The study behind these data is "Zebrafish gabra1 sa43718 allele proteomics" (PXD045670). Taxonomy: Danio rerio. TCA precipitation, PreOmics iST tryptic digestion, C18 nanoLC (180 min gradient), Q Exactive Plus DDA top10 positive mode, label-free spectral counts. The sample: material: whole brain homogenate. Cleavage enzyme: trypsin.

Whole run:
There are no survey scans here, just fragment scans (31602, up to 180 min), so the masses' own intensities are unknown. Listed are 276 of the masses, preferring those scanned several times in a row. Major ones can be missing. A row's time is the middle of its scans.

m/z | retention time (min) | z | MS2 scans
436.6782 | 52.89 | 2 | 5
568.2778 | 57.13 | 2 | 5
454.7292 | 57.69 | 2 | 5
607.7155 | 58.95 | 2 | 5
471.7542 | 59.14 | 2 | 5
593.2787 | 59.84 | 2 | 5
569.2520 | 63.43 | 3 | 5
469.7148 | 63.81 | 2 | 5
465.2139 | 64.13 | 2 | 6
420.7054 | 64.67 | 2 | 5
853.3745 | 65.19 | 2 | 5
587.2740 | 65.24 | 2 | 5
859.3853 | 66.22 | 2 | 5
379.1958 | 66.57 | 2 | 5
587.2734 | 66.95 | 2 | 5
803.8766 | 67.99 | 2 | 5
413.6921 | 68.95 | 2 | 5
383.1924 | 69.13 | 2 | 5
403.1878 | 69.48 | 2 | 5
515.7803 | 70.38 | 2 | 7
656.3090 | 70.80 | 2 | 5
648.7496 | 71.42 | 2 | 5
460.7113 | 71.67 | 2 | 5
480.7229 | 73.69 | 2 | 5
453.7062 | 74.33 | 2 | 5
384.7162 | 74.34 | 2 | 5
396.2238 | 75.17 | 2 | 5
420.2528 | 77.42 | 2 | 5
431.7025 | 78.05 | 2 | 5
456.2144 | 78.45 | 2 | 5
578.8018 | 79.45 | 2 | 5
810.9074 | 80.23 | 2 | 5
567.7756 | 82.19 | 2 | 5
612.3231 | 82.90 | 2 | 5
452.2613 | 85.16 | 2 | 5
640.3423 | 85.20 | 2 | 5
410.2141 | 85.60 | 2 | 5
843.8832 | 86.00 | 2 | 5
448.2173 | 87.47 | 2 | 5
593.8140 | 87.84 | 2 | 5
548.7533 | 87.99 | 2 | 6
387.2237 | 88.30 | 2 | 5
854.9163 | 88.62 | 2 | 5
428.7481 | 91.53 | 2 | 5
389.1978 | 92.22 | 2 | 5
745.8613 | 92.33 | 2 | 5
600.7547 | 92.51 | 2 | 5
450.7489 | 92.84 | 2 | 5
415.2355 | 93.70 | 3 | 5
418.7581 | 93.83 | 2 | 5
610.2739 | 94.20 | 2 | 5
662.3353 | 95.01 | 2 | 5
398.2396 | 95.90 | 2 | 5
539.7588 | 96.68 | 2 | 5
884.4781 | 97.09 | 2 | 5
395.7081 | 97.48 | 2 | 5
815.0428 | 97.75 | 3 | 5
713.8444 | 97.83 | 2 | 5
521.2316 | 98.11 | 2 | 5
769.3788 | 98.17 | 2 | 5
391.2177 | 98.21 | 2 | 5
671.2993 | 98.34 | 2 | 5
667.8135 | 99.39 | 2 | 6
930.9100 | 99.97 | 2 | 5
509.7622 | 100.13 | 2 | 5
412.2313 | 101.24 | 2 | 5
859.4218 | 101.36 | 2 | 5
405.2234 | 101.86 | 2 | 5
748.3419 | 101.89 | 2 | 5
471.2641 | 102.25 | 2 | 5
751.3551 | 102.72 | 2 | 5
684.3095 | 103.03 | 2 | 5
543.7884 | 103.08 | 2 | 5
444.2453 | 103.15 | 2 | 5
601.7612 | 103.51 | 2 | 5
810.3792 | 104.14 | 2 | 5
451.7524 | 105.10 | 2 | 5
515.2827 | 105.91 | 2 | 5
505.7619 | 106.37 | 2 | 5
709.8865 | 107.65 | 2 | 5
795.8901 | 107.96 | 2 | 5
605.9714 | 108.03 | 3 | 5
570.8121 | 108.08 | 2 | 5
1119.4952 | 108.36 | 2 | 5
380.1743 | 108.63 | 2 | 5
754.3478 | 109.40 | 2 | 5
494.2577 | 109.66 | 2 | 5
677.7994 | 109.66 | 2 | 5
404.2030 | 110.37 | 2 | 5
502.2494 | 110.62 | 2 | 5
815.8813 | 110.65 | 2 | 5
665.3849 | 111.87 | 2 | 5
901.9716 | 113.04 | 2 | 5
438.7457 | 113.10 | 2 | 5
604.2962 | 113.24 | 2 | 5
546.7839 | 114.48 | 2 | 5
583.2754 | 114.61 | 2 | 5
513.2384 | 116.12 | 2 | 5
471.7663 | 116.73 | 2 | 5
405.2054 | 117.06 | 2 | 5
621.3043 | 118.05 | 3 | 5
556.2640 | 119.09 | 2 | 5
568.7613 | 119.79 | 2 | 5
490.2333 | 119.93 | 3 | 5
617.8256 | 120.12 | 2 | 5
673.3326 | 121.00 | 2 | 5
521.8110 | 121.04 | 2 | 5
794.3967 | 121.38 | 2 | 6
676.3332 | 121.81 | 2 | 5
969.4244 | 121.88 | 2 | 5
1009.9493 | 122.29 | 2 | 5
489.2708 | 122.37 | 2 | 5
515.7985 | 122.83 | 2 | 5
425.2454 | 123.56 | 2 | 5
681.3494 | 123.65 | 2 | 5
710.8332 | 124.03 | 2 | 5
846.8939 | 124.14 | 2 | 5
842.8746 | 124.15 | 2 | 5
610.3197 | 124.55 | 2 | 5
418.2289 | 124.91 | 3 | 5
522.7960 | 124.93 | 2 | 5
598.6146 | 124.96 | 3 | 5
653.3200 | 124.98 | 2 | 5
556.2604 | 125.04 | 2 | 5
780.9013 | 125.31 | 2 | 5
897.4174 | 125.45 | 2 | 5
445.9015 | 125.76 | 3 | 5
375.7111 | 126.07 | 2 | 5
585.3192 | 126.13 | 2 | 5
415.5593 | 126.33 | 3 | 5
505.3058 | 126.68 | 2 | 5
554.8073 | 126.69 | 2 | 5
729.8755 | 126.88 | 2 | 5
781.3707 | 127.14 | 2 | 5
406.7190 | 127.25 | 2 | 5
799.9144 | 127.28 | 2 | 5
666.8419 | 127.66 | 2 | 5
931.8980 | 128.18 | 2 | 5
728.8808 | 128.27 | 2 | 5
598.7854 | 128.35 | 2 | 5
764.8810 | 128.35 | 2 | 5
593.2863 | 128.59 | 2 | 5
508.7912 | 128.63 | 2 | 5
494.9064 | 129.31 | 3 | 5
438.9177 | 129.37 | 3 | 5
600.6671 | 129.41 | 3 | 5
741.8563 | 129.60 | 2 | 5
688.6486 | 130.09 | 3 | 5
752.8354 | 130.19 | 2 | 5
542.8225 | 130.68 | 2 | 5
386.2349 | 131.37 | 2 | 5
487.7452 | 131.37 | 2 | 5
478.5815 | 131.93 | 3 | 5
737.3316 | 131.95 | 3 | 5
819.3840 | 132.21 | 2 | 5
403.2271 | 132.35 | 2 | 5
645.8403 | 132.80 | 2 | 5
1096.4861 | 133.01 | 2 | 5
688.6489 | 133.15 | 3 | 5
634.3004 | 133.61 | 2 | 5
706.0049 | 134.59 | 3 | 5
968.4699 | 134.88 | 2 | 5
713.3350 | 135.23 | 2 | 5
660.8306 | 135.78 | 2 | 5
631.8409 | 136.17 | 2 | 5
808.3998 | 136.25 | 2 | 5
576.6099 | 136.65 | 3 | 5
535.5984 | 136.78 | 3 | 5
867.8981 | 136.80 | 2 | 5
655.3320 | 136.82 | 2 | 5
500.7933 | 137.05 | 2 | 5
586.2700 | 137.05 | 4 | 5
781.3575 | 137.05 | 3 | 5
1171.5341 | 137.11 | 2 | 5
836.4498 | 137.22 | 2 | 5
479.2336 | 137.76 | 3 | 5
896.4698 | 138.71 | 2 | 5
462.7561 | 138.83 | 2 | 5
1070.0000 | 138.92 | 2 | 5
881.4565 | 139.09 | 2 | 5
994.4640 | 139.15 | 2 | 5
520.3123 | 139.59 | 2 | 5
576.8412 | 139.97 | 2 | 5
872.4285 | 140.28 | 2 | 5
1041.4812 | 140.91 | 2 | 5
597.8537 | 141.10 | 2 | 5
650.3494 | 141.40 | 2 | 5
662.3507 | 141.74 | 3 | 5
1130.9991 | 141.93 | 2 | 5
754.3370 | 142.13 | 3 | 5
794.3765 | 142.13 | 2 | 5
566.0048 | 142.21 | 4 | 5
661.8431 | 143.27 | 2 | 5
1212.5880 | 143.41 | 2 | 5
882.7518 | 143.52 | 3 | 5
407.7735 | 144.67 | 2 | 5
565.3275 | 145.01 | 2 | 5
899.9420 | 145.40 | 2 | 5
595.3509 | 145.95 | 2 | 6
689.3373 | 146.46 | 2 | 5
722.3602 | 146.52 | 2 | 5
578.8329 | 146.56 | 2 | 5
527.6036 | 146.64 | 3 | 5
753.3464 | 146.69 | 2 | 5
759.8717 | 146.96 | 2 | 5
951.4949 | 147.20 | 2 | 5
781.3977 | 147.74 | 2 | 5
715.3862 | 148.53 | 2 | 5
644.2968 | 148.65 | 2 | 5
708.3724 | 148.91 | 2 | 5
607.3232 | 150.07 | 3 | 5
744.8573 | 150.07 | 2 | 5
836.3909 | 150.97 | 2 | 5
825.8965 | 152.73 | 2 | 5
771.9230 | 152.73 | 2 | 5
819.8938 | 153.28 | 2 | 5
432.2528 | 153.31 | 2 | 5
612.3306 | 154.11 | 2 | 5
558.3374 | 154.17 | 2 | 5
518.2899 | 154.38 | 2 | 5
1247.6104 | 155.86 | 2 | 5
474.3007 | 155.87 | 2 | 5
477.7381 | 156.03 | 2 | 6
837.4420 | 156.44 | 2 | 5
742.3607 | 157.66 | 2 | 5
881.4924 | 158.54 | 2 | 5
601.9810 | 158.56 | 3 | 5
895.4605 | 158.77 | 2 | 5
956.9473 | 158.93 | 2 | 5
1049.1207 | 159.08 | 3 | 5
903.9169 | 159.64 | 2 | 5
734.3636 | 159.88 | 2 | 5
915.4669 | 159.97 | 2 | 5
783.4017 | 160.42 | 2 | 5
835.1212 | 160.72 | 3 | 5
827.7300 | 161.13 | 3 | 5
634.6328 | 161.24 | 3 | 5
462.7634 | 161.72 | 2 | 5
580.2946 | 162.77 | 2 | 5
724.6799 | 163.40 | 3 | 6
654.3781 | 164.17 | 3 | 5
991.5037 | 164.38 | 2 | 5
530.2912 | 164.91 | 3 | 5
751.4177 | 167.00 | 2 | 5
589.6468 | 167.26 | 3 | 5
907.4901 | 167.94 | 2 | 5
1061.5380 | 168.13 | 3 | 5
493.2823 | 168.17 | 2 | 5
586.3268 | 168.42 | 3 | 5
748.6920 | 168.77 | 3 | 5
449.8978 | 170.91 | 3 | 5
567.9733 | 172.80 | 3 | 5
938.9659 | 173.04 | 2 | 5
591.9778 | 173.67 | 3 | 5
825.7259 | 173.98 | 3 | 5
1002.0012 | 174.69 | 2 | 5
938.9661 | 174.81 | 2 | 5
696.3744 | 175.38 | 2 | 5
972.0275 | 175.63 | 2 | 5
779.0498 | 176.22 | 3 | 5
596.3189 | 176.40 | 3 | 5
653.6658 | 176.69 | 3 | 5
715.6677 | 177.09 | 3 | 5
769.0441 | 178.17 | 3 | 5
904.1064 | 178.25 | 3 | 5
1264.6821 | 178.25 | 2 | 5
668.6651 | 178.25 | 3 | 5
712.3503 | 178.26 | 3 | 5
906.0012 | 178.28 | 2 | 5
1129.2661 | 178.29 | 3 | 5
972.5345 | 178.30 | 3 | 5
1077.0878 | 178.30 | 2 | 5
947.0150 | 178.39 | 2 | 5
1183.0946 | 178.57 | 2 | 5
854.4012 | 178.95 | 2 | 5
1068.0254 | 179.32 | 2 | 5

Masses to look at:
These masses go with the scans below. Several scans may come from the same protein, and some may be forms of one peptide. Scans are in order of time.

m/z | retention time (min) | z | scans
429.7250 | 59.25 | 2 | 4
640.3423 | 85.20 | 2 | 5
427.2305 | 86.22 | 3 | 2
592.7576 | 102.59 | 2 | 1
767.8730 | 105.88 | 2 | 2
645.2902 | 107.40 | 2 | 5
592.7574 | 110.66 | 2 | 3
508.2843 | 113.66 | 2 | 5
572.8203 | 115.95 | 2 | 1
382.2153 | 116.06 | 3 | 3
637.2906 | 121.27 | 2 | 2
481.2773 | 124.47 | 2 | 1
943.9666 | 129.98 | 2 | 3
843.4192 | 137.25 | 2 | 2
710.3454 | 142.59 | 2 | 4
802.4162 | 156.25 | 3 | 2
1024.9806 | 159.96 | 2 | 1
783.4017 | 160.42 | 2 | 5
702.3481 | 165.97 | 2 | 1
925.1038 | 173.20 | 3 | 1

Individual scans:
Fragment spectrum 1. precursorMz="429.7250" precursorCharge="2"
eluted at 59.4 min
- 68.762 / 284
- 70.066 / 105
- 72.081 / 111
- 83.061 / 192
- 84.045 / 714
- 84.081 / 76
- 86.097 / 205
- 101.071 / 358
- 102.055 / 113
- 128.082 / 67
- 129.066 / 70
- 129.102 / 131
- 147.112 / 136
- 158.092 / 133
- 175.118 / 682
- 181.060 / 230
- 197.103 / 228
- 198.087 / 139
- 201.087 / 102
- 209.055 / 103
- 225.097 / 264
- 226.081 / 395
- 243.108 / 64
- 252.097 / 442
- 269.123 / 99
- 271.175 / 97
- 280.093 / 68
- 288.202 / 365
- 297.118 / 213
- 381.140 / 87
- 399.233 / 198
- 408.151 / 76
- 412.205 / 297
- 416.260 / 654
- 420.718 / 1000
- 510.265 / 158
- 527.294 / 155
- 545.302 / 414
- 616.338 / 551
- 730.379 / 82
Peptide matches:
1) QNAEQLR, very high
From: Apolipoprotein A-Ia (apoa1a, O42363)
Fragment assignments:
* 84.045 = imm(E-H2O)
* 86.097 = imm(L/I)
* 101.071 = a1
* 102.055 = imm(E)
* 158.092 = y1-NH3
* 175.118 = y1
* 201.087 = internal AE
* 225.097 = b2-H2O
* 226.081 = b2-NH3
* 243.108 = b2
* 271.175 = y2-NH3
* 288.202 = y2
* 297.118 = b3-NH3
* 399.233 = y3-NH3
* 416.260 = y3
* 420.718 = p-H2O++
* 527.294 = y4-H2O
* 545.302 = y4
* 616.338 = y5
* 730.379 = y6

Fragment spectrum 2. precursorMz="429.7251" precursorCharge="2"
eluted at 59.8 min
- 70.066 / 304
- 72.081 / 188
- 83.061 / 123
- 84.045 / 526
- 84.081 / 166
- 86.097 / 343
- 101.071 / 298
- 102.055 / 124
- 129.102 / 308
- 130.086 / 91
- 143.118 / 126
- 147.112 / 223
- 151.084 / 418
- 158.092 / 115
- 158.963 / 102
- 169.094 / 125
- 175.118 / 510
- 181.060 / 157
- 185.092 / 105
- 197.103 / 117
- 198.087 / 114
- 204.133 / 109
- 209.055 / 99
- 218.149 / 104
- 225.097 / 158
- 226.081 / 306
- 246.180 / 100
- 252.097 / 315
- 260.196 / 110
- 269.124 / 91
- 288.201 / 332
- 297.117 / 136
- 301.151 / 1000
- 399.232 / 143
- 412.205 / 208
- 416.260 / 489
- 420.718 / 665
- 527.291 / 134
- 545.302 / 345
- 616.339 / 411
The same precursor as scan 1 and at about the same time. Recurring here: scan 1's y1, y2, y3, y4 and y5.
Peptide matches:
1) QNAEQLR, very high
From: Apolipoprotein A-Ia (apoa1a, O42363)
Fragment assignments:
* 84.045 = imm(E-H2O)
* 86.097 = imm(L/I)
* 101.071 = a1
* 102.055 = imm(E)
* 158.092 = y1-NH3
* 175.118 = y1
* 225.097 = b2-H2O
* 226.081 = b2-NH3
* 288.201 = y2
* 297.117 = b3-NH3
* 399.232 = y3-NH3
* 416.260 = y3
* 420.718 = p-H2O++
* 527.291 = y4-H2O
* 545.302 = y4
* 616.339 = y5

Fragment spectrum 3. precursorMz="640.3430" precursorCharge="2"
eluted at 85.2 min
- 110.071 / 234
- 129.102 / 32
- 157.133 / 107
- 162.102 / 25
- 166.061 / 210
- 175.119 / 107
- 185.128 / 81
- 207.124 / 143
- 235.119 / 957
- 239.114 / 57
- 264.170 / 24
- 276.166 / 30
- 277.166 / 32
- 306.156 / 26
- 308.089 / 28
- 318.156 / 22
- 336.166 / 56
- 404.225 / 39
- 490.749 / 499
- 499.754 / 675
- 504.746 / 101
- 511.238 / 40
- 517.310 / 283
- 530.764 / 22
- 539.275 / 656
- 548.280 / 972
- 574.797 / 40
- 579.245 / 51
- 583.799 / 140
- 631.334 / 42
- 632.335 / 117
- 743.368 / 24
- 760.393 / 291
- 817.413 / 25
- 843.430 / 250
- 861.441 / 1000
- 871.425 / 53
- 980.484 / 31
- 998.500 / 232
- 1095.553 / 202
Peptide matches:
1) IAPHTQDLQTR, very high
From: Apolipoprotein A-Ia (apoa1a, O42363)
Fragment assignments:
* 110.071 = imm(H)
* 157.133 = a2
* 175.119 = y1
* 185.128 = b2
* 207.124 = internal PH-CO
* 235.119 = internal PH
* 239.114 = internal HT
* 264.170 = b3-H2O
* 276.166 = y2
* 306.156 = internal APH
* 318.156 = internal PHT-H2O
* 336.166 = internal PHT
* 404.225 = y3
* 490.749 = y8-H2O++
* 499.754 = y8++
* 517.310 = y4
* 539.275 = y9-H2O++
* 548.280 = y9++
* 574.797 = y10-H2O++
* 583.799 = y10++
* 631.334 = p-H2O++
* 632.335 = y5
* 743.368 = y6-NH3
* 760.393 = y6
* 843.430 = y7-H2O
* 861.441 = y7
* 980.484 = y8-H2O
* 998.500 = y8
* 1095.553 = y9

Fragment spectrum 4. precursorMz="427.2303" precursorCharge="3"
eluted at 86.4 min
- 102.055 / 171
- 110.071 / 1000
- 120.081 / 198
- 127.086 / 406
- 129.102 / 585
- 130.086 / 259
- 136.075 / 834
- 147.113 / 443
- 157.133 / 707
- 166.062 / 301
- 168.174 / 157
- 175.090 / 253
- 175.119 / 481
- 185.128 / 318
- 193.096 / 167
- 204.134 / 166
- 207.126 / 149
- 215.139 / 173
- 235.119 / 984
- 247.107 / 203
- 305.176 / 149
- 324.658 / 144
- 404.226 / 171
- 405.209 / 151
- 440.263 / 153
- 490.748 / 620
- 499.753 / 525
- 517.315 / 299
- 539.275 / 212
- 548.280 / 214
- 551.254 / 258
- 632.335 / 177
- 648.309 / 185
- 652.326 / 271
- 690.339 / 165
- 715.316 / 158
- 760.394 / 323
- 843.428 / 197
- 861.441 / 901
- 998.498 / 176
The same neutral mass as scan 3, at another charge. Recurring here: scan 3's y1, y3, y5, y6, y7, y8, y8++ and y9++.
Peptide matches:
1) IAPHTQDLQTR, very high
From: Apolipoprotein A-Ia (apoa1a, O42363)
Fragment assignments:
* 110.071 = imm(H)
* 157.133 = a2
* 175.119 = y1
* 185.128 = b2
* 235.119 = internal PH
* 404.226 = y3
* 490.748 = y8-H2O++
* 499.753 = y8++
* 539.275 = y9-H2O++
* 548.280 = y9++
* 632.335 = y5
* 760.394 = y6
* 843.428 = y7-H2O
* 861.441 = y7
* 998.498 = y8

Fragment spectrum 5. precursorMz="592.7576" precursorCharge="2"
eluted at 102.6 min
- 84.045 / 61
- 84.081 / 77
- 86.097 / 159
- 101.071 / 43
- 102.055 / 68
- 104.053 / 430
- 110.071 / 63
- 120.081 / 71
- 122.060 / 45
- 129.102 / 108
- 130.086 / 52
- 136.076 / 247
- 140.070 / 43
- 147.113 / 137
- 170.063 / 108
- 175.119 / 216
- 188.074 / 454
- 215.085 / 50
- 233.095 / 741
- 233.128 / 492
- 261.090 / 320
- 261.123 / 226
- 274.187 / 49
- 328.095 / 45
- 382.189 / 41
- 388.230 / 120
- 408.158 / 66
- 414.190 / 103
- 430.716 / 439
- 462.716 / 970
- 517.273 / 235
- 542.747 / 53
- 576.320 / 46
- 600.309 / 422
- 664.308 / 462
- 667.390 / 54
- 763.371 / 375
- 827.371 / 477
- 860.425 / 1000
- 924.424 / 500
Peptide matches:
1) MEPYM[Oxidation]ENVR, very high
From: Apolipoprotein A-Ia (apoa1a, O42363)
Fragment assignments:
* 84.045 = imm(E-H2O)
* 102.055 = imm(E)
* 104.053 = imm(M)
* 136.076 = imm(Y)
* 175.119 = y1
* 233.095 = a2
* 233.128 = internal PY-CO
* 261.090 = b2
* 261.123 = internal PY
* 274.187 = y2
* 382.189 = y6-CH4SO++
* 388.230 = y3
* 408.158 = internal PYM[Oxidation]
* 414.190 = y6++
* 430.716 = y7-CH4SO++
* 462.716 = y7++
* 517.273 = y4
* 600.309 = y5-CH4SO
* 664.308 = y5
* 763.371 = y6-CH4SO
* 827.371 = y6
* 860.425 = y7-CH4SO
* 924.424 = y7

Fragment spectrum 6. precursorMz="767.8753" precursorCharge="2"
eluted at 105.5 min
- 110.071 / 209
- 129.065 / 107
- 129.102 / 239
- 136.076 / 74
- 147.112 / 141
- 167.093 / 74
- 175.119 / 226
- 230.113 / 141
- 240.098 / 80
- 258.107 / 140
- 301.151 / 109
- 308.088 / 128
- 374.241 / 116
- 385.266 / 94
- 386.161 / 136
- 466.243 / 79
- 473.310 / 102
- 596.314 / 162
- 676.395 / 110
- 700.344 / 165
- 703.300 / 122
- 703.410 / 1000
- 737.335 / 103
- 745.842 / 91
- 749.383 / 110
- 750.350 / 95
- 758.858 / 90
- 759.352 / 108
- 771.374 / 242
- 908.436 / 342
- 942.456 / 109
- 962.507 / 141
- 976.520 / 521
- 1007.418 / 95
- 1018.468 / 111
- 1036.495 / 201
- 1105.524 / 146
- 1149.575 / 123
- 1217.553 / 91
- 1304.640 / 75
Peptide matches:
1) GAEQLQHAAYYQR, very high
From: Syntaxin-12 (stx12l, A0ACD6B5F7)
Fragment assignments:
* 110.071 = imm(H)
* 129.065 = b2
* 136.076 = imm(Y)
* 175.119 = y1
* 230.113 = a3
* 240.098 = b3-H2O
* 258.107 = b3
* 386.161 = b4
* 466.243 = y3
* 700.344 = y5
* 758.858 = p-H2O++
* 759.352 = p-NH3++
* 771.374 = y6
* 908.436 = y7
* 1036.495 = y8
* 1149.575 = y9

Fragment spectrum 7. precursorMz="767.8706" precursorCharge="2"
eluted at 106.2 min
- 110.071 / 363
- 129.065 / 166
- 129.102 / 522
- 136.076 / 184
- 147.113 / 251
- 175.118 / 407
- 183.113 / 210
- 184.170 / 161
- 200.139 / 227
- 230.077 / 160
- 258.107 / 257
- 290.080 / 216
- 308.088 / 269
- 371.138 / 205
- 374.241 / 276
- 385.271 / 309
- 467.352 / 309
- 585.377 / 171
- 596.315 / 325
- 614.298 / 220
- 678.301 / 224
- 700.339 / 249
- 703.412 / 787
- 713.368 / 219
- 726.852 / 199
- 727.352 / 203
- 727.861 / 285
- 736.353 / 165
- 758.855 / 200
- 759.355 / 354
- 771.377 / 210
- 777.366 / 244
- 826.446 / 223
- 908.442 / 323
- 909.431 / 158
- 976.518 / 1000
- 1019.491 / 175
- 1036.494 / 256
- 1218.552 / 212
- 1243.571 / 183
Same precursor as scan 6. Recurring here: that scan's b2, b3, y1, y5, y6, y7 and y8.
Peptide matches:
1) GAEQLQHAAYYQR, very high
From: Syntaxin-12 (stx12l, A0ACD6B5F7)
Fragment assignments:
* 110.071 = imm(H)
* 129.065 = b2
* 136.076 = imm(Y)
* 175.118 = y1
* 258.107 = b3
* 700.339 = y5
* 759.355 = p-NH3++
* 771.377 = y6
* 908.442 = y7
* 1036.494 = y8

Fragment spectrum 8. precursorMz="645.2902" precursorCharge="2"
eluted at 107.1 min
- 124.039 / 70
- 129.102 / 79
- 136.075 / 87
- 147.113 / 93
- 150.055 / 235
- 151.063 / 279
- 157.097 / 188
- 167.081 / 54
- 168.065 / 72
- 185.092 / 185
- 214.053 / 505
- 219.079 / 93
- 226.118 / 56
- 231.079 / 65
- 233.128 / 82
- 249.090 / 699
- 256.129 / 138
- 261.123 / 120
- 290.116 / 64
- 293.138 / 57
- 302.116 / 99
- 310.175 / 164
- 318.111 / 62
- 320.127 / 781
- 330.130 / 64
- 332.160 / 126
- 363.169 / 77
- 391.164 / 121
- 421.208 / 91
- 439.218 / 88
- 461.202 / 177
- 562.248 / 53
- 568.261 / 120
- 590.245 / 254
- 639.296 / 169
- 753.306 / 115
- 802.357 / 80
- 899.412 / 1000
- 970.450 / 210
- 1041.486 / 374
Peptide matches:
1) TM[Oxidation]AAPYAEEYK, very high
From: Apolipoprotein A-Ia (apoa1a, O42363)
Fragment assignments:
* 129.102 = y1-H2O
* 136.075 = imm(Y)
* 147.113 = y1
* 185.092 = b2-CH4SO
* 219.079 = internal M[Oxidation]A
* 231.079 = b2-H2O
* 233.128 = internal PY-CO
* 249.090 = b2
* 256.129 = b3-CH4SO
* 261.123 = internal PY
* 290.116 = internal M[Oxidation]AA
* 302.116 = b3-H2O
* 310.175 = y2
* 320.127 = b3
* 330.130 = internal AEE
* 332.160 = internal APY
* 363.169 = a4
* 391.164 = b4
* 421.208 = y3-H2O
* 439.218 = y3
* 461.202 = internal PYAE
* 568.261 = y4
* 590.245 = internal PYAEE
* 639.296 = y5
* 753.306 = internal PYAEEY
* 802.357 = y6
* 899.412 = y7
* 970.450 = y8
* 1041.486 = y9

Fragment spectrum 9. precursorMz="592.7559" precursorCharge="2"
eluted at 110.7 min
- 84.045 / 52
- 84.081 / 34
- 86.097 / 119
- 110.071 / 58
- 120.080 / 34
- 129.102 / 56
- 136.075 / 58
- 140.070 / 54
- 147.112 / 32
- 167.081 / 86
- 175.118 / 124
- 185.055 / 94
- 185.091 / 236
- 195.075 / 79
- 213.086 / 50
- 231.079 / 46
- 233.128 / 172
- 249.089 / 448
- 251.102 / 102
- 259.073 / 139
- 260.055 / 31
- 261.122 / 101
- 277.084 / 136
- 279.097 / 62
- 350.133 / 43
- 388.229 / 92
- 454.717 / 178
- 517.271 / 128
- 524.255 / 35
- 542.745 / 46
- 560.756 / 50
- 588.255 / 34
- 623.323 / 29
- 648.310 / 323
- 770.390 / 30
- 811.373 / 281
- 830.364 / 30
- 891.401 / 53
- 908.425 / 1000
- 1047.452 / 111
The same precursor as scan 5, but 8 min later. A modification may sit on another residue here, which would move the fragments between the two sites. Recurring here: that scan's y1, y3 and y4.
Peptide matches:
1) M[Oxidation]EPYMENVR, very high
From: Apolipoprotein A-Ia (apoa1a, O42363)
Fragment assignments:
* 84.045 = imm(E-H2O)
* 136.075 = imm(Y)
* 175.118 = y1
* 213.086 = b2-CH4SO
* 233.128 = internal PY-CO
* 249.089 = a2
* 259.073 = b2-H2O
* 261.122 = internal PY
* 277.084 = b2
* 388.229 = y3
* 454.717 = y7++
* 517.271 = y4
* 560.756 = p-CH4SO++
* 648.310 = y5
* 811.373 = y6
* 891.401 = y7-NH3
* 908.425 = y7

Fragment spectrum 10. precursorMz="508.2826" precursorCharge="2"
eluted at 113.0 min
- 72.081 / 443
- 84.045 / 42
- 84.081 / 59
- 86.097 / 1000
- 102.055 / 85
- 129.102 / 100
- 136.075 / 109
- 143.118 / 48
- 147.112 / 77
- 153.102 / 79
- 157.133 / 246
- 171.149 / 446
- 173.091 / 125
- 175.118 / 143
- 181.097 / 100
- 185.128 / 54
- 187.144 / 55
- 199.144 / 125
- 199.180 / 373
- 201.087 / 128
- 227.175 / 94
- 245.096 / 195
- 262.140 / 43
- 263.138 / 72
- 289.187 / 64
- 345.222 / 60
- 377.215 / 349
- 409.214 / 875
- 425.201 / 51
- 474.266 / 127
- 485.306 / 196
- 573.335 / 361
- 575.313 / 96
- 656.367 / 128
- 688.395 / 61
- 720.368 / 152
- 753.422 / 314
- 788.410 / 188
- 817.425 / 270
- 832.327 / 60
Peptide matches:
1) VVPM[Oxidation]VEAVR, very high
From: Apolipoprotein A-Ia (apoa1a, O42363)
Fragment assignments:
* 72.081 = imm(V)
* 84.045 = imm(E-H2O)
* 102.055 = imm(E)
* 171.149 = a2
* 175.118 = y1
* 199.144 = b2
* 345.222 = y3
* 377.215 = y7-CH4SO++
* 409.214 = y7++
* 474.266 = y4
* 573.335 = y5
* 656.367 = y6-CH4SO
* 720.368 = y6
* 753.422 = y7-CH4SO
* 817.425 = y7

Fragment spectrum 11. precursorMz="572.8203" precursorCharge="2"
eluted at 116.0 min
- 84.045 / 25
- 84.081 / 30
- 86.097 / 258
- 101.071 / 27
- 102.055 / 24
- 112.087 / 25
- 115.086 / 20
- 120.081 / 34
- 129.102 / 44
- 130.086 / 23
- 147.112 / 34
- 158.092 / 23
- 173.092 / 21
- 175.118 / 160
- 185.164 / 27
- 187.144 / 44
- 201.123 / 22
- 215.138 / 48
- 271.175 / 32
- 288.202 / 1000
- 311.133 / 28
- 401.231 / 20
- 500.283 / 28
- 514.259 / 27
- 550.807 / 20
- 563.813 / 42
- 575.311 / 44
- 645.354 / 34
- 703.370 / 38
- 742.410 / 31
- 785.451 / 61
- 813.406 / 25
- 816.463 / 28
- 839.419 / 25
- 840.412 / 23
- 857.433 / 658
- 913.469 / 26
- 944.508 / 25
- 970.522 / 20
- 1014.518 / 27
Peptide matches:
1) LTERLEDLR, very high
From: Apolipoprotein A-Ia (apoa1a, O42363)
Fragment assignments:
* 84.045 = imm(E-H2O)
* 86.097 = imm(L/I)
* 102.055 = imm(E)
* 112.087 = imm(R-NH3)
* 158.092 = y1-NH3
* 175.118 = y1
* 187.144 = a2
* 215.138 = b2
* 271.175 = y2-NH3
* 288.202 = y2
* 401.231 = y6++
* 500.283 = b4
* 514.259 = y4-H2O
* 563.813 = p-H2O++
* 645.354 = y5
* 742.410 = b6
* 839.419 = b7-H2O
* 840.412 = b7-NH3
* 857.433 = b7
* 913.469 = y7-NH3
* 970.522 = b8
* 1014.518 = y8-NH3

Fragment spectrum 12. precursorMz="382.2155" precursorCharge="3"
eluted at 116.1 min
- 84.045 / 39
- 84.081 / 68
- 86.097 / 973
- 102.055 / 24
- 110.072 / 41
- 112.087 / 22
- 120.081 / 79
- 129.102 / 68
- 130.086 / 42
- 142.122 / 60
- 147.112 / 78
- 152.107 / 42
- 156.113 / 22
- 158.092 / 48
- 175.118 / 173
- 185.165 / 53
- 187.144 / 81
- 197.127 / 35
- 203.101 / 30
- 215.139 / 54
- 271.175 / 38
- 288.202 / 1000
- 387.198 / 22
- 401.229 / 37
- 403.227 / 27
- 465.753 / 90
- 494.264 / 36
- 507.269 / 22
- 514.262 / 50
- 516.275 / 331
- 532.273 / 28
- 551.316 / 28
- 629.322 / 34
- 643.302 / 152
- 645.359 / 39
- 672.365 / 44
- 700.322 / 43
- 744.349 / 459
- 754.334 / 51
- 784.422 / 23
The same neutral mass as scan 11, at another charge and at about the same time. Shared peaks include scan 11's b2, y1, y2, y5 and y6++.
Peptide matches:
1) LTERLEDLR, very high
From: Apolipoprotein A-Ia (apoa1a, O42363)
Fragment assignments:
* 84.045 = imm(E-H2O)
* 86.097 = imm(L/I)
* 102.055 = imm(E)
* 112.087 = imm(R-NH3)
* 158.092 = y1-NH3
* 175.118 = y1
* 187.144 = a2
* 197.127 = b2-H2O
* 215.139 = b2
* 271.175 = y2-NH3
* 288.202 = y2
* 387.198 = internal TER
* 401.229 = y6++
* 403.227 = y3
* 465.753 = y7++
* 507.269 = y8-H2O++
* 514.262 = y4-H2O
* 516.275 = y8++
* 532.273 = y4
* 645.359 = y5
* 784.422 = y6-NH3

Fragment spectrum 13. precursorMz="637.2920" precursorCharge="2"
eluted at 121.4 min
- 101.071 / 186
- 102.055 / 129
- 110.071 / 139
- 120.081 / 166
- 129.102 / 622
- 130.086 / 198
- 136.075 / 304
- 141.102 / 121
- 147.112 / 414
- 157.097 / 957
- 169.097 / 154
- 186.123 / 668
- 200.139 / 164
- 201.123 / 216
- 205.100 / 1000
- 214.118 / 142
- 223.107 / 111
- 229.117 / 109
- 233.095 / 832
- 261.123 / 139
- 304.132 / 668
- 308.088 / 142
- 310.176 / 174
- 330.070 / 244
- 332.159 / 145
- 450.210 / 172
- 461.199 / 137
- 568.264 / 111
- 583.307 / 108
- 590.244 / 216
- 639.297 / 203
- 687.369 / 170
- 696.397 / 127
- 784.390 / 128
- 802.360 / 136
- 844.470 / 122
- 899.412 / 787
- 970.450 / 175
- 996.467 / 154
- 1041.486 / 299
Against scan 8, this peptide measures about 16.00 Da lighter. Shared peaks include that scan's y1, y2, y4, y5, y6, y7, y8 and y9. Shifted by that mass: that scan's b2 to 233.095, b3 to 304.132.
Peptide matches:
1) TMAAPYAEEYK, very high
From: Apolipoprotein A-Ia (apoa1a, O42363)
Fragment assignments:
* 102.055 = imm(E)
* 129.102 = y1-H2O
* 130.086 = y1-NH3
* 136.075 = imm(Y)
* 141.102 = internal AP-CO
* 147.112 = y1
* 169.097 = internal AP
* 205.100 = a2
* 233.095 = b2
* 261.123 = internal PY
* 304.132 = b3
* 310.176 = y2
* 332.159 = internal APY
* 450.210 = y7++
* 461.199 = internal PYAE
* 568.264 = y4
* 590.244 = internal PYAEE
* 639.297 = y5
* 802.360 = y6
* 899.412 = y7
* 970.450 = y8
* 1041.486 = y9

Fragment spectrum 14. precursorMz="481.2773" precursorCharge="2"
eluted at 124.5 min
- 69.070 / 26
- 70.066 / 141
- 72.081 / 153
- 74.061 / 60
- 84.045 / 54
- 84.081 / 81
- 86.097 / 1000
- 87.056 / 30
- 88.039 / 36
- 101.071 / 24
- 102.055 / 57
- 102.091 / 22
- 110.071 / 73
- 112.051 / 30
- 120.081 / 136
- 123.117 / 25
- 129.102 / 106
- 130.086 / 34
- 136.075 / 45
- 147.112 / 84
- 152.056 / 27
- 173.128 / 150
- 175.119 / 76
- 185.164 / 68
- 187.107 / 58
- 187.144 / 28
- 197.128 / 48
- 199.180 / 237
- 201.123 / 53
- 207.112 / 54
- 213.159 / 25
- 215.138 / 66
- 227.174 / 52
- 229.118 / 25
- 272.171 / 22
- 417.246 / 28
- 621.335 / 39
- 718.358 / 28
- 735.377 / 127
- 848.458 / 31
Peptide matches:
1) ILNGFNGVK, very high
From: Opioid-binding protein/cell adhesion molecule precursor (opcml, Q642G9)
Fragment assignments:
* 72.081 = imm(V)
* 84.081 = imm(K-NH3)
* 86.097 = imm(L/I)
* 87.056 = imm(N)
* 120.081 = imm(F)
* 129.102 = y1-H2O
* 130.086 = y1-NH3
* 147.112 = y1
* 199.180 = a2
* 227.174 = b2
* 417.246 = y4
* 621.335 = y6
* 718.358 = y7-NH3
* 735.377 = y7
* 848.458 = y8

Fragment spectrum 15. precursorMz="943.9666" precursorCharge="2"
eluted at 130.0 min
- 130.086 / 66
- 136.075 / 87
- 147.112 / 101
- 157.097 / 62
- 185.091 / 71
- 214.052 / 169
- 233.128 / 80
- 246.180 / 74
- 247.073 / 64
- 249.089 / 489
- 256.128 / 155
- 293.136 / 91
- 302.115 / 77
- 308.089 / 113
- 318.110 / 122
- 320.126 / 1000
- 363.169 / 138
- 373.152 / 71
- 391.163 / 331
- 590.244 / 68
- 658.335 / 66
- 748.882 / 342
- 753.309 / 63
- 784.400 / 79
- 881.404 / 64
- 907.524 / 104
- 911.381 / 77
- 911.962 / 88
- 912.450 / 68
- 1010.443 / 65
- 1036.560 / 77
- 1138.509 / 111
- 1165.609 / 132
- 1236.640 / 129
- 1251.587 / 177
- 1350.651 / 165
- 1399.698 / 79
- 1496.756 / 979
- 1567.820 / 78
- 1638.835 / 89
Relative to scan 8, the neutral mass is about 597.35 Da heavier. Recurring here: that scan's b2, b3, b4 and y1. Shifted by that mass: scan 8's y2 to 907.524 (y7 here), y3 to 1036.560 (y8 here), y4 to 1165.609 (y9 here), y5 to 1236.640 (y10 here), y6 to 1399.698 (y11 here).
Peptide matches:
1) TM[Oxidation]AAPYAEEYKEQLVK, very high
From: Apolipoprotein A-Ia (apoa1a, O42363)
Fragment assignments:
* 130.086 = y1-NH3
* 136.075 = imm(Y)
* 147.112 = y1
* 185.091 = b2-CH4SO
* 246.180 = y2
* 249.089 = b2
* 256.128 = b3-CH4SO
* 302.115 = b3-H2O
* 320.126 = b3
* 363.169 = a4
* 373.152 = b4-H2O
* 391.163 = b4
* 590.244 = internal PYAEE
* 748.882 = y12++
* 753.309 = internal PYAEEY
* 784.400 = y13++
* 907.524 = y7
* 911.962 = p-CH4SO++
* 1036.560 = y8
* 1165.609 = y9
* 1236.640 = y10
* 1399.698 = y11
* 1496.756 = y12
* 1638.835 = y14

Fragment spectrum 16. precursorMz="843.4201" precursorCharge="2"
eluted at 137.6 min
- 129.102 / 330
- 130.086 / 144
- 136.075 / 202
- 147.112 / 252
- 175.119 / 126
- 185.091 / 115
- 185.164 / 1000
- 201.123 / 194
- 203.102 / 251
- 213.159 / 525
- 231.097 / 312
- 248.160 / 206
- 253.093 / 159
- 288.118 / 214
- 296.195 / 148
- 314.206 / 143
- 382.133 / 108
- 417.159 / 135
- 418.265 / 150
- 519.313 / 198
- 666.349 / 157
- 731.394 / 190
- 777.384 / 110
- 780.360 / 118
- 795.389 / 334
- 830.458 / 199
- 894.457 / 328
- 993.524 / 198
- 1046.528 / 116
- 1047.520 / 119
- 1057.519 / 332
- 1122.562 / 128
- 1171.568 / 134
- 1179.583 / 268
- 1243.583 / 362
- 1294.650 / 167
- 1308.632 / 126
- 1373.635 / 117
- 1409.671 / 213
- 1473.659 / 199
Peptide matches:
1) IVTEGEYVEM[Oxidation]TGITK, very high
From: Opioid-binding protein/cell adhesion molecule precursor (opcml, Q642G9)
Fragment assignments:
* 129.102 = y1-H2O
* 130.086 = y1-NH3
* 136.075 = imm(Y)
* 147.112 = y1
* 185.164 = a2
* 201.123 = internal VT
* 203.102 = internal TE-CO
* 213.159 = b2
* 231.097 = internal TE
* 248.160 = y2
* 288.118 = internal TEG
* 296.195 = b3-H2O
* 314.206 = b3
* 417.159 = internal TEGE
* 418.265 = y4
* 519.313 = y5
* 666.349 = y6
* 731.394 = y7-CH4SO
* 777.384 = y7-H2O
* 795.389 = y7
* 830.458 = y8-CH4SO
* 894.457 = y8
* 993.524 = y9-CH4SO
* 1057.519 = y9
* 1122.562 = y10-CH4SO
* 1179.583 = y11-CH4SO
* 1243.583 = y11
* 1308.632 = y12-CH4SO
* 1409.671 = y13-CH4SO

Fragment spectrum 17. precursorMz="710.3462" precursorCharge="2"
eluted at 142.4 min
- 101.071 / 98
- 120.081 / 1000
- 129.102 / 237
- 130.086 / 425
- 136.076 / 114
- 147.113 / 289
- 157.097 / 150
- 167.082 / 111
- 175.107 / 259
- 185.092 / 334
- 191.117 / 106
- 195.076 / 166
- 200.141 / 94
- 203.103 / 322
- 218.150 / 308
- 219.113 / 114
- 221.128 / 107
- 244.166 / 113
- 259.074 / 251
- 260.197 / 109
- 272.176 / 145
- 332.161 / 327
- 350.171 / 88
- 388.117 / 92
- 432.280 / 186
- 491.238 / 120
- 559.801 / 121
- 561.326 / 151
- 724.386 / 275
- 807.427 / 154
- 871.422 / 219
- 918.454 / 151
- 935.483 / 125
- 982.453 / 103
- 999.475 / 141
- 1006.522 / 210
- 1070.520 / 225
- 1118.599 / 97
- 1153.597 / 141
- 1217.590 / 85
Peptide matches:
1) TTFAQM[Oxidation]YETIAK, very high
From: Apolipoprotein A-Ia (apoa1a, O42363)
Fragment assignments:
* 101.071 = imm(Q)
* 120.081 = imm(F)
* 129.102 = y1-H2O
* 130.086 = y1-NH3
* 136.076 = imm(Y)
* 147.113 = y1
* 175.107 = a2
* 185.092 = b2-H2O
* 191.117 = internal FA-CO
* 200.141 = y2-H2O
* 203.103 = b2
* 218.150 = y2
* 219.113 = internal FA
* 332.161 = b3-H2O
* 350.171 = b3
* 432.280 = y4
* 491.238 = y8-H2O++
* 561.326 = y5
* 724.386 = y6
* 807.427 = y7-CH4SO
* 871.422 = y7
* 935.483 = y8-CH4SO
* 982.453 = y8-NH3
* 999.475 = y8
* 1006.522 = y9-CH4SO
* 1070.520 = y9
* 1217.590 = y10

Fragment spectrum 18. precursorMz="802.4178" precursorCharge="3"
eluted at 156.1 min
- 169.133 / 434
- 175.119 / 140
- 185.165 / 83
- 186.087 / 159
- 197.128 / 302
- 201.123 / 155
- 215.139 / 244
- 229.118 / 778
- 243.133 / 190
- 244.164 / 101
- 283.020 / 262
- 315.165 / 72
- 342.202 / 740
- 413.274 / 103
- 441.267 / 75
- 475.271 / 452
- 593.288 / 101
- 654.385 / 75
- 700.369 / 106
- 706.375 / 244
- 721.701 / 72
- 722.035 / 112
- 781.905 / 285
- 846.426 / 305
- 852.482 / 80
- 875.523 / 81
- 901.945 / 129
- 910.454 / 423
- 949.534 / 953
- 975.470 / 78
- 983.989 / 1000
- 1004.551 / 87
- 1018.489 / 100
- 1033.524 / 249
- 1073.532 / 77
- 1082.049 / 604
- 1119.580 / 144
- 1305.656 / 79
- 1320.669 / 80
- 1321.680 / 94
Peptide matches:
1) LEPVFQEYSALNRQNAEQLR, high
From: Apolipoprotein A-Ia (apoa1a, O42363)
Fragment assignments:
* 175.119 = y1
* 215.139 = a2
* 243.133 = b2
* 700.369 = y12++
* 721.701 = y18+++
* 722.035 = y18+++ isotope
* 781.905 = y13++
* 846.426 = y14++
* 901.945 = y15-NH3++
* 910.454 = y15++
* 975.470 = y16-NH3++
* 983.989 = y16++
* 1033.524 = y17++
* 1073.532 = y18-NH3++
* 1082.049 = y18++

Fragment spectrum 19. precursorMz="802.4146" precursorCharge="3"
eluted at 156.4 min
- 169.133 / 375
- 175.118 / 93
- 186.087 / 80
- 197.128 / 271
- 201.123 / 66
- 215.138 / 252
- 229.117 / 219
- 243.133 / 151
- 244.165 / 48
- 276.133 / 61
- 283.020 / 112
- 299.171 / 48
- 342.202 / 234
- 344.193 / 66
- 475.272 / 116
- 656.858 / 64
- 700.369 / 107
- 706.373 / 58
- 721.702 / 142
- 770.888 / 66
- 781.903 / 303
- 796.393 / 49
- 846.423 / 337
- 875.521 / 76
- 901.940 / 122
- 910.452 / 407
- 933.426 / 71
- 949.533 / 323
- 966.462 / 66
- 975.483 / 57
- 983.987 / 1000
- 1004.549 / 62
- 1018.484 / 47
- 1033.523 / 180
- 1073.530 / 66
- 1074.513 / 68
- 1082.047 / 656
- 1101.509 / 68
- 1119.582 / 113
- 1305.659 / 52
The same precursor as scan 18 and at about the same time. The peaks in common include that scan's y12++, y13++, y14++, y15++, y16++, y17++, y18++ and y18+++.
Peptide matches:
1) LEPVFQEYSALNRQNAEQLR, high
From: Apolipoprotein A-Ia (apoa1a, O42363)
Fragment assignments:
* 169.133 = internal PV-CO
* 175.118 = y1
* 186.087 = internal NA
* 197.128 = internal PV
* 215.138 = a2
* 243.133 = b2
* 276.133 = internal FQ
* 299.171 = internal ALN
* 344.193 = internal PVF
* 656.858 = y11++
* 700.369 = y12++
* 721.702 = y18+++
* 781.903 = y13++
* 846.423 = y14++
* 901.940 = y15-NH3++
* 910.452 = y15++
* 983.987 = y16++
* 1033.523 = y17++
* 1073.530 = y18-NH3++
* 1082.047 = y18++

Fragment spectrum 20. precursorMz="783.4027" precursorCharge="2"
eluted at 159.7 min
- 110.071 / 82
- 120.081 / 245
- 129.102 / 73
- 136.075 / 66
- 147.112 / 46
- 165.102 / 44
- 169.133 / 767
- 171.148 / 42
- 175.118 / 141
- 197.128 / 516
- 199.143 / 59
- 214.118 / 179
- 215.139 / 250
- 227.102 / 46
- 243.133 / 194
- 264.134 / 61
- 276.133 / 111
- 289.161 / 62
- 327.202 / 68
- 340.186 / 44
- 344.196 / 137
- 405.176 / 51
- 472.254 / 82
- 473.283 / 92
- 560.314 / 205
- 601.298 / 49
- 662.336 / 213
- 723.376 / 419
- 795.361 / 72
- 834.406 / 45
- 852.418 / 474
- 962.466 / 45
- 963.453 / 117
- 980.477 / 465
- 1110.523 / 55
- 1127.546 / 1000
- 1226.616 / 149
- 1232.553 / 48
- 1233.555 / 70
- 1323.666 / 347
Against scan 19, this peptide measures about 839.43 Da lighter. Recurring here: scan 19's b2 and y1. Moved by the same mass, divided by the ion's charge: scan 19's y18++ to 662.336 (y11++ here).
Peptide matches:
1) LEPVFQEYSALNR, very high
From: Apolipoprotein A-Ia (apoa1a, O42363)
Fragment assignments:
* 120.081 = imm(F)
* 136.075 = imm(Y)
* 169.133 = internal PV-CO
* 175.118 = y1
* 197.128 = internal PV
* 215.139 = a2
* 227.102 = internal EP
* 243.133 = b2
* 276.133 = internal FQ
* 289.161 = y2
* 340.186 = b3
* 344.196 = internal PVF
* 405.176 = internal FQE
* 472.254 = internal PVFQ
* 473.283 = y4
* 560.314 = y5
* 601.298 = internal PVFQE
* 662.336 = y11++
* 723.376 = y6
* 834.406 = y7-H2O
* 852.418 = y7
* 962.466 = y8-H2O
* 963.453 = y8-NH3
* 980.477 = y8
* 1110.523 = y9-NH3
* 1127.546 = y9
* 1226.616 = y10
* 1323.666 = y11

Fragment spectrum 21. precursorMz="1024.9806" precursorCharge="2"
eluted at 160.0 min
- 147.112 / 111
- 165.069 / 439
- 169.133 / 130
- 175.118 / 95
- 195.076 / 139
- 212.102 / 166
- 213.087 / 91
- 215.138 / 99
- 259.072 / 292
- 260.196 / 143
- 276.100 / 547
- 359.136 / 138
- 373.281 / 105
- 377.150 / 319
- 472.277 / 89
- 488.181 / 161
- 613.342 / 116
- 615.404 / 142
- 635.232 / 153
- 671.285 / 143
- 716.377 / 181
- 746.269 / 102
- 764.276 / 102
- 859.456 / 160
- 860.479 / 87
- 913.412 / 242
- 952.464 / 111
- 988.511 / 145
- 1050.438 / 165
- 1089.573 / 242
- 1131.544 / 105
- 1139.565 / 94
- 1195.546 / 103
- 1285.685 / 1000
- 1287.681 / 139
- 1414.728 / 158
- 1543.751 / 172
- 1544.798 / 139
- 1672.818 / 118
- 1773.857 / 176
Peptide matches:
1) M[Oxidation]QTEEEPVTEEDLELIK, very high
From: Syntaxin-12 (stx12l, A0ACD6B5F7)
Fragment assignments:
* 147.112 = y1
* 212.102 = b2-CH4SO
* 259.072 = b2-NH3
* 260.196 = y2
* 276.100 = b2
* 359.136 = b3-H2O
* 373.281 = y3
* 377.150 = b3
* 488.181 = b4-H2O
* 615.404 = y5
* 635.232 = b5
* 671.285 = internal PVTEED
* 746.269 = b6-H2O
* 764.276 = b6
* 988.511 = y8
* 1089.573 = y9
* 1285.685 = y11
* 1414.728 = y12
* 1543.751 = y13
* 1672.818 = y14
* 1773.857 = y15

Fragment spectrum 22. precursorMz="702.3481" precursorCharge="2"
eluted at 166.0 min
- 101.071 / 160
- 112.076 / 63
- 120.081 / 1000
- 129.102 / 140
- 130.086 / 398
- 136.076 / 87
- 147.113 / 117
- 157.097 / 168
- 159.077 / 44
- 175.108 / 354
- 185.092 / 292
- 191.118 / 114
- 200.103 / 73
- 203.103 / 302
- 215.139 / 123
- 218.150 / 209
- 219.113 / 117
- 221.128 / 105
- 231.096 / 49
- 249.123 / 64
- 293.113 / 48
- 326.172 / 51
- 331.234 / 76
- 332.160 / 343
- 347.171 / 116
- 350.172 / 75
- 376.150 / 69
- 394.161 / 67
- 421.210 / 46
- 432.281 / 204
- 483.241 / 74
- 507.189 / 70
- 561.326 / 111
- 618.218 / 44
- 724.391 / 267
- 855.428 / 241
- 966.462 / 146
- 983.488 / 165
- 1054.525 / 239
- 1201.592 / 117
Against scan 17, this peptide measures about 16.00 Da lighter. Recurring here: that scan's b2, b3, y1, y2, y4, y5 and y6. Moved by the same mass: scan 17's y7 to 855.428, y8 to 983.488, y9 to 1054.525, y10 to 1201.592.
Peptide matches:
1) TTFAQMYETIAK, very high
From: Apolipoprotein A-Ia (apoa1a, O42363)
Fragment assignments:
* 101.071 = imm(Q)
* 120.081 = imm(F)
* 129.102 = y1-H2O
* 130.086 = y1-NH3
* 136.076 = imm(Y)
* 147.113 = y1
* 175.108 = a2
* 185.092 = b2-H2O
* 191.118 = internal FA-CO
* 200.103 = internal AQ
* 203.103 = b2
* 215.139 = internal TI
* 218.150 = y2
* 219.113 = internal FA
* 221.128 = internal TF-CO
* 231.096 = internal ET
* 249.123 = internal TF
* 293.113 = internal YE
* 331.234 = y3
* 332.160 = b3-H2O
* 347.171 = internal FAQ
* 350.172 = b3
* 376.150 = internal YET-H2O
* 394.161 = internal YET
* 421.210 = b4
* 432.281 = y4
* 483.241 = y8-H2O++
* 561.326 = y5
* 724.391 = y6
* 855.428 = y7
* 966.462 = y8-NH3
* 983.488 = y8
* 1054.525 = y9
* 1201.592 = y10

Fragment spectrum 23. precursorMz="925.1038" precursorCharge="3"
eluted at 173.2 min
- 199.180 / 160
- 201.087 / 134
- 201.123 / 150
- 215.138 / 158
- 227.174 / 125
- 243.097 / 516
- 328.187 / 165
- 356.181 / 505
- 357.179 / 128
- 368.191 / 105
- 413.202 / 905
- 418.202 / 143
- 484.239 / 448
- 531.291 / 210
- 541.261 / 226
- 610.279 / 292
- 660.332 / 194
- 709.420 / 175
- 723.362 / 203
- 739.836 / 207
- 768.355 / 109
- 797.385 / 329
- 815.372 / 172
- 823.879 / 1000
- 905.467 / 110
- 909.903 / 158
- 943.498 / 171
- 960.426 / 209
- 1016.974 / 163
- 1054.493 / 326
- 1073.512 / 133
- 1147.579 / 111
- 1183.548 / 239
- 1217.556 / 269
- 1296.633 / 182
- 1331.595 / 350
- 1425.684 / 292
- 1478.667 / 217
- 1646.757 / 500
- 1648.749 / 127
Peptide matches:
1) [Acetyl]-AELGAGSLLTGDPAFNYQEHELNER, very high
From: Ran-binding protein 10 (ranbp10, Q1LUS8)
Fragment assignments:
* 199.180 = internal LL-CO
* 201.123 = internal SL
* 215.138 = internal LT
* 227.174 = internal LL
* 243.097 = b2
* 328.187 = a3
* 356.181 = b3
* 357.179 = internal ELN
* 413.202 = b4
* 418.202 = y3
* 484.239 = b5
* 531.291 = y4
* 541.261 = b6
* 610.279 = b7-H2O
* 660.332 = y5
* 723.362 = b8-H2O
* 739.836 = y11++
* 797.385 = y6
* 815.372 = y13-NH3++
* 823.879 = y13++
* 909.903 = y15++
* 960.426 = y16++
* 1016.974 = y17++
* 1054.493 = y8
* 1073.512 = y18++
* 1217.556 = y9
* 1331.595 = y10
* 1478.667 = y11
* 1646.757 = y13

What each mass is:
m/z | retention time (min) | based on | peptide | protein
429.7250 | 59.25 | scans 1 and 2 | QNAEQLR | apoa1a
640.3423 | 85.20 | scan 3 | IAPHTQDLQTR | apoa1a
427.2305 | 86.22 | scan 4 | IAPHTQDLQTR | apoa1a
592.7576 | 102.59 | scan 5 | MEPYM[Oxidation]ENVR | apoa1a
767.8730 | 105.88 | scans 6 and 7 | GAEQLQHAAYYQR | stx12l
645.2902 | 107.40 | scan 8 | TM[Oxidation]AAPYAEEYK | apoa1a
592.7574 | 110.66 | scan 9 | M[Oxidation]EPYMENVR | apoa1a
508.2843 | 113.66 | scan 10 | VVPM[Oxidation]VEAVR | apoa1a
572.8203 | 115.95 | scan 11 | LTERLEDLR | apoa1a
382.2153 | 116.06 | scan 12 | LTERLEDLR | apoa1a
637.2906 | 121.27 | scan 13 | TMAAPYAEEYK | apoa1a
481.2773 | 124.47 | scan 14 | ILNGFNGVK | opcml
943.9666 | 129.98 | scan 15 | TM[Oxidation]AAPYAEEYKEQLVK | apoa1a
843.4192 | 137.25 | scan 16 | IVTEGEYVEM[Oxidation]TGITK | opcml
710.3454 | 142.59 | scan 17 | TTFAQM[Oxidation]YETIAK | apoa1a
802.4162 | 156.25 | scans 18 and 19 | LEPVFQEYSALNRQNAEQLR | apoa1a
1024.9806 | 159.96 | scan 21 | M[Oxidation]QTEEEPVTEEDLELIK | stx12l
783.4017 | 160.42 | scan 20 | LEPVFQEYSALNR | apoa1a
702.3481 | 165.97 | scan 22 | TTFAQMYETIAK | apoa1a
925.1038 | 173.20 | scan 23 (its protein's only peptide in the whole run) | [Acetyl]-AELGAGSLLTGDPAFNYQEHELNER | ranbp10 (rests on one peptide)

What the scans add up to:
- Scans 1, 2, 3, 4, 5, 8, 9, 10, 11, 12, 13, 15, 17, 18, 19, 20 and 22: 10 peptides of Apolipoprotein A-Ia (apoa1a, O42363). These scans cover residues 139-158, 183-191, 194-218 and 227-258 of its 262 residues.
- Scans 6, 7 and 21: 2 peptides of Syntaxin-12 (stx12l, A0ACD6B5F7). These scans cover residues 189-205 and 256-268 of its 297 residues.
- Scans 14 and 16: 2 peptides of Opioid-binding protein/cell adhesion molecule precursor (opcml, Q642G9). These scans cover residues 176-190 and 259-267 of its 342 residues.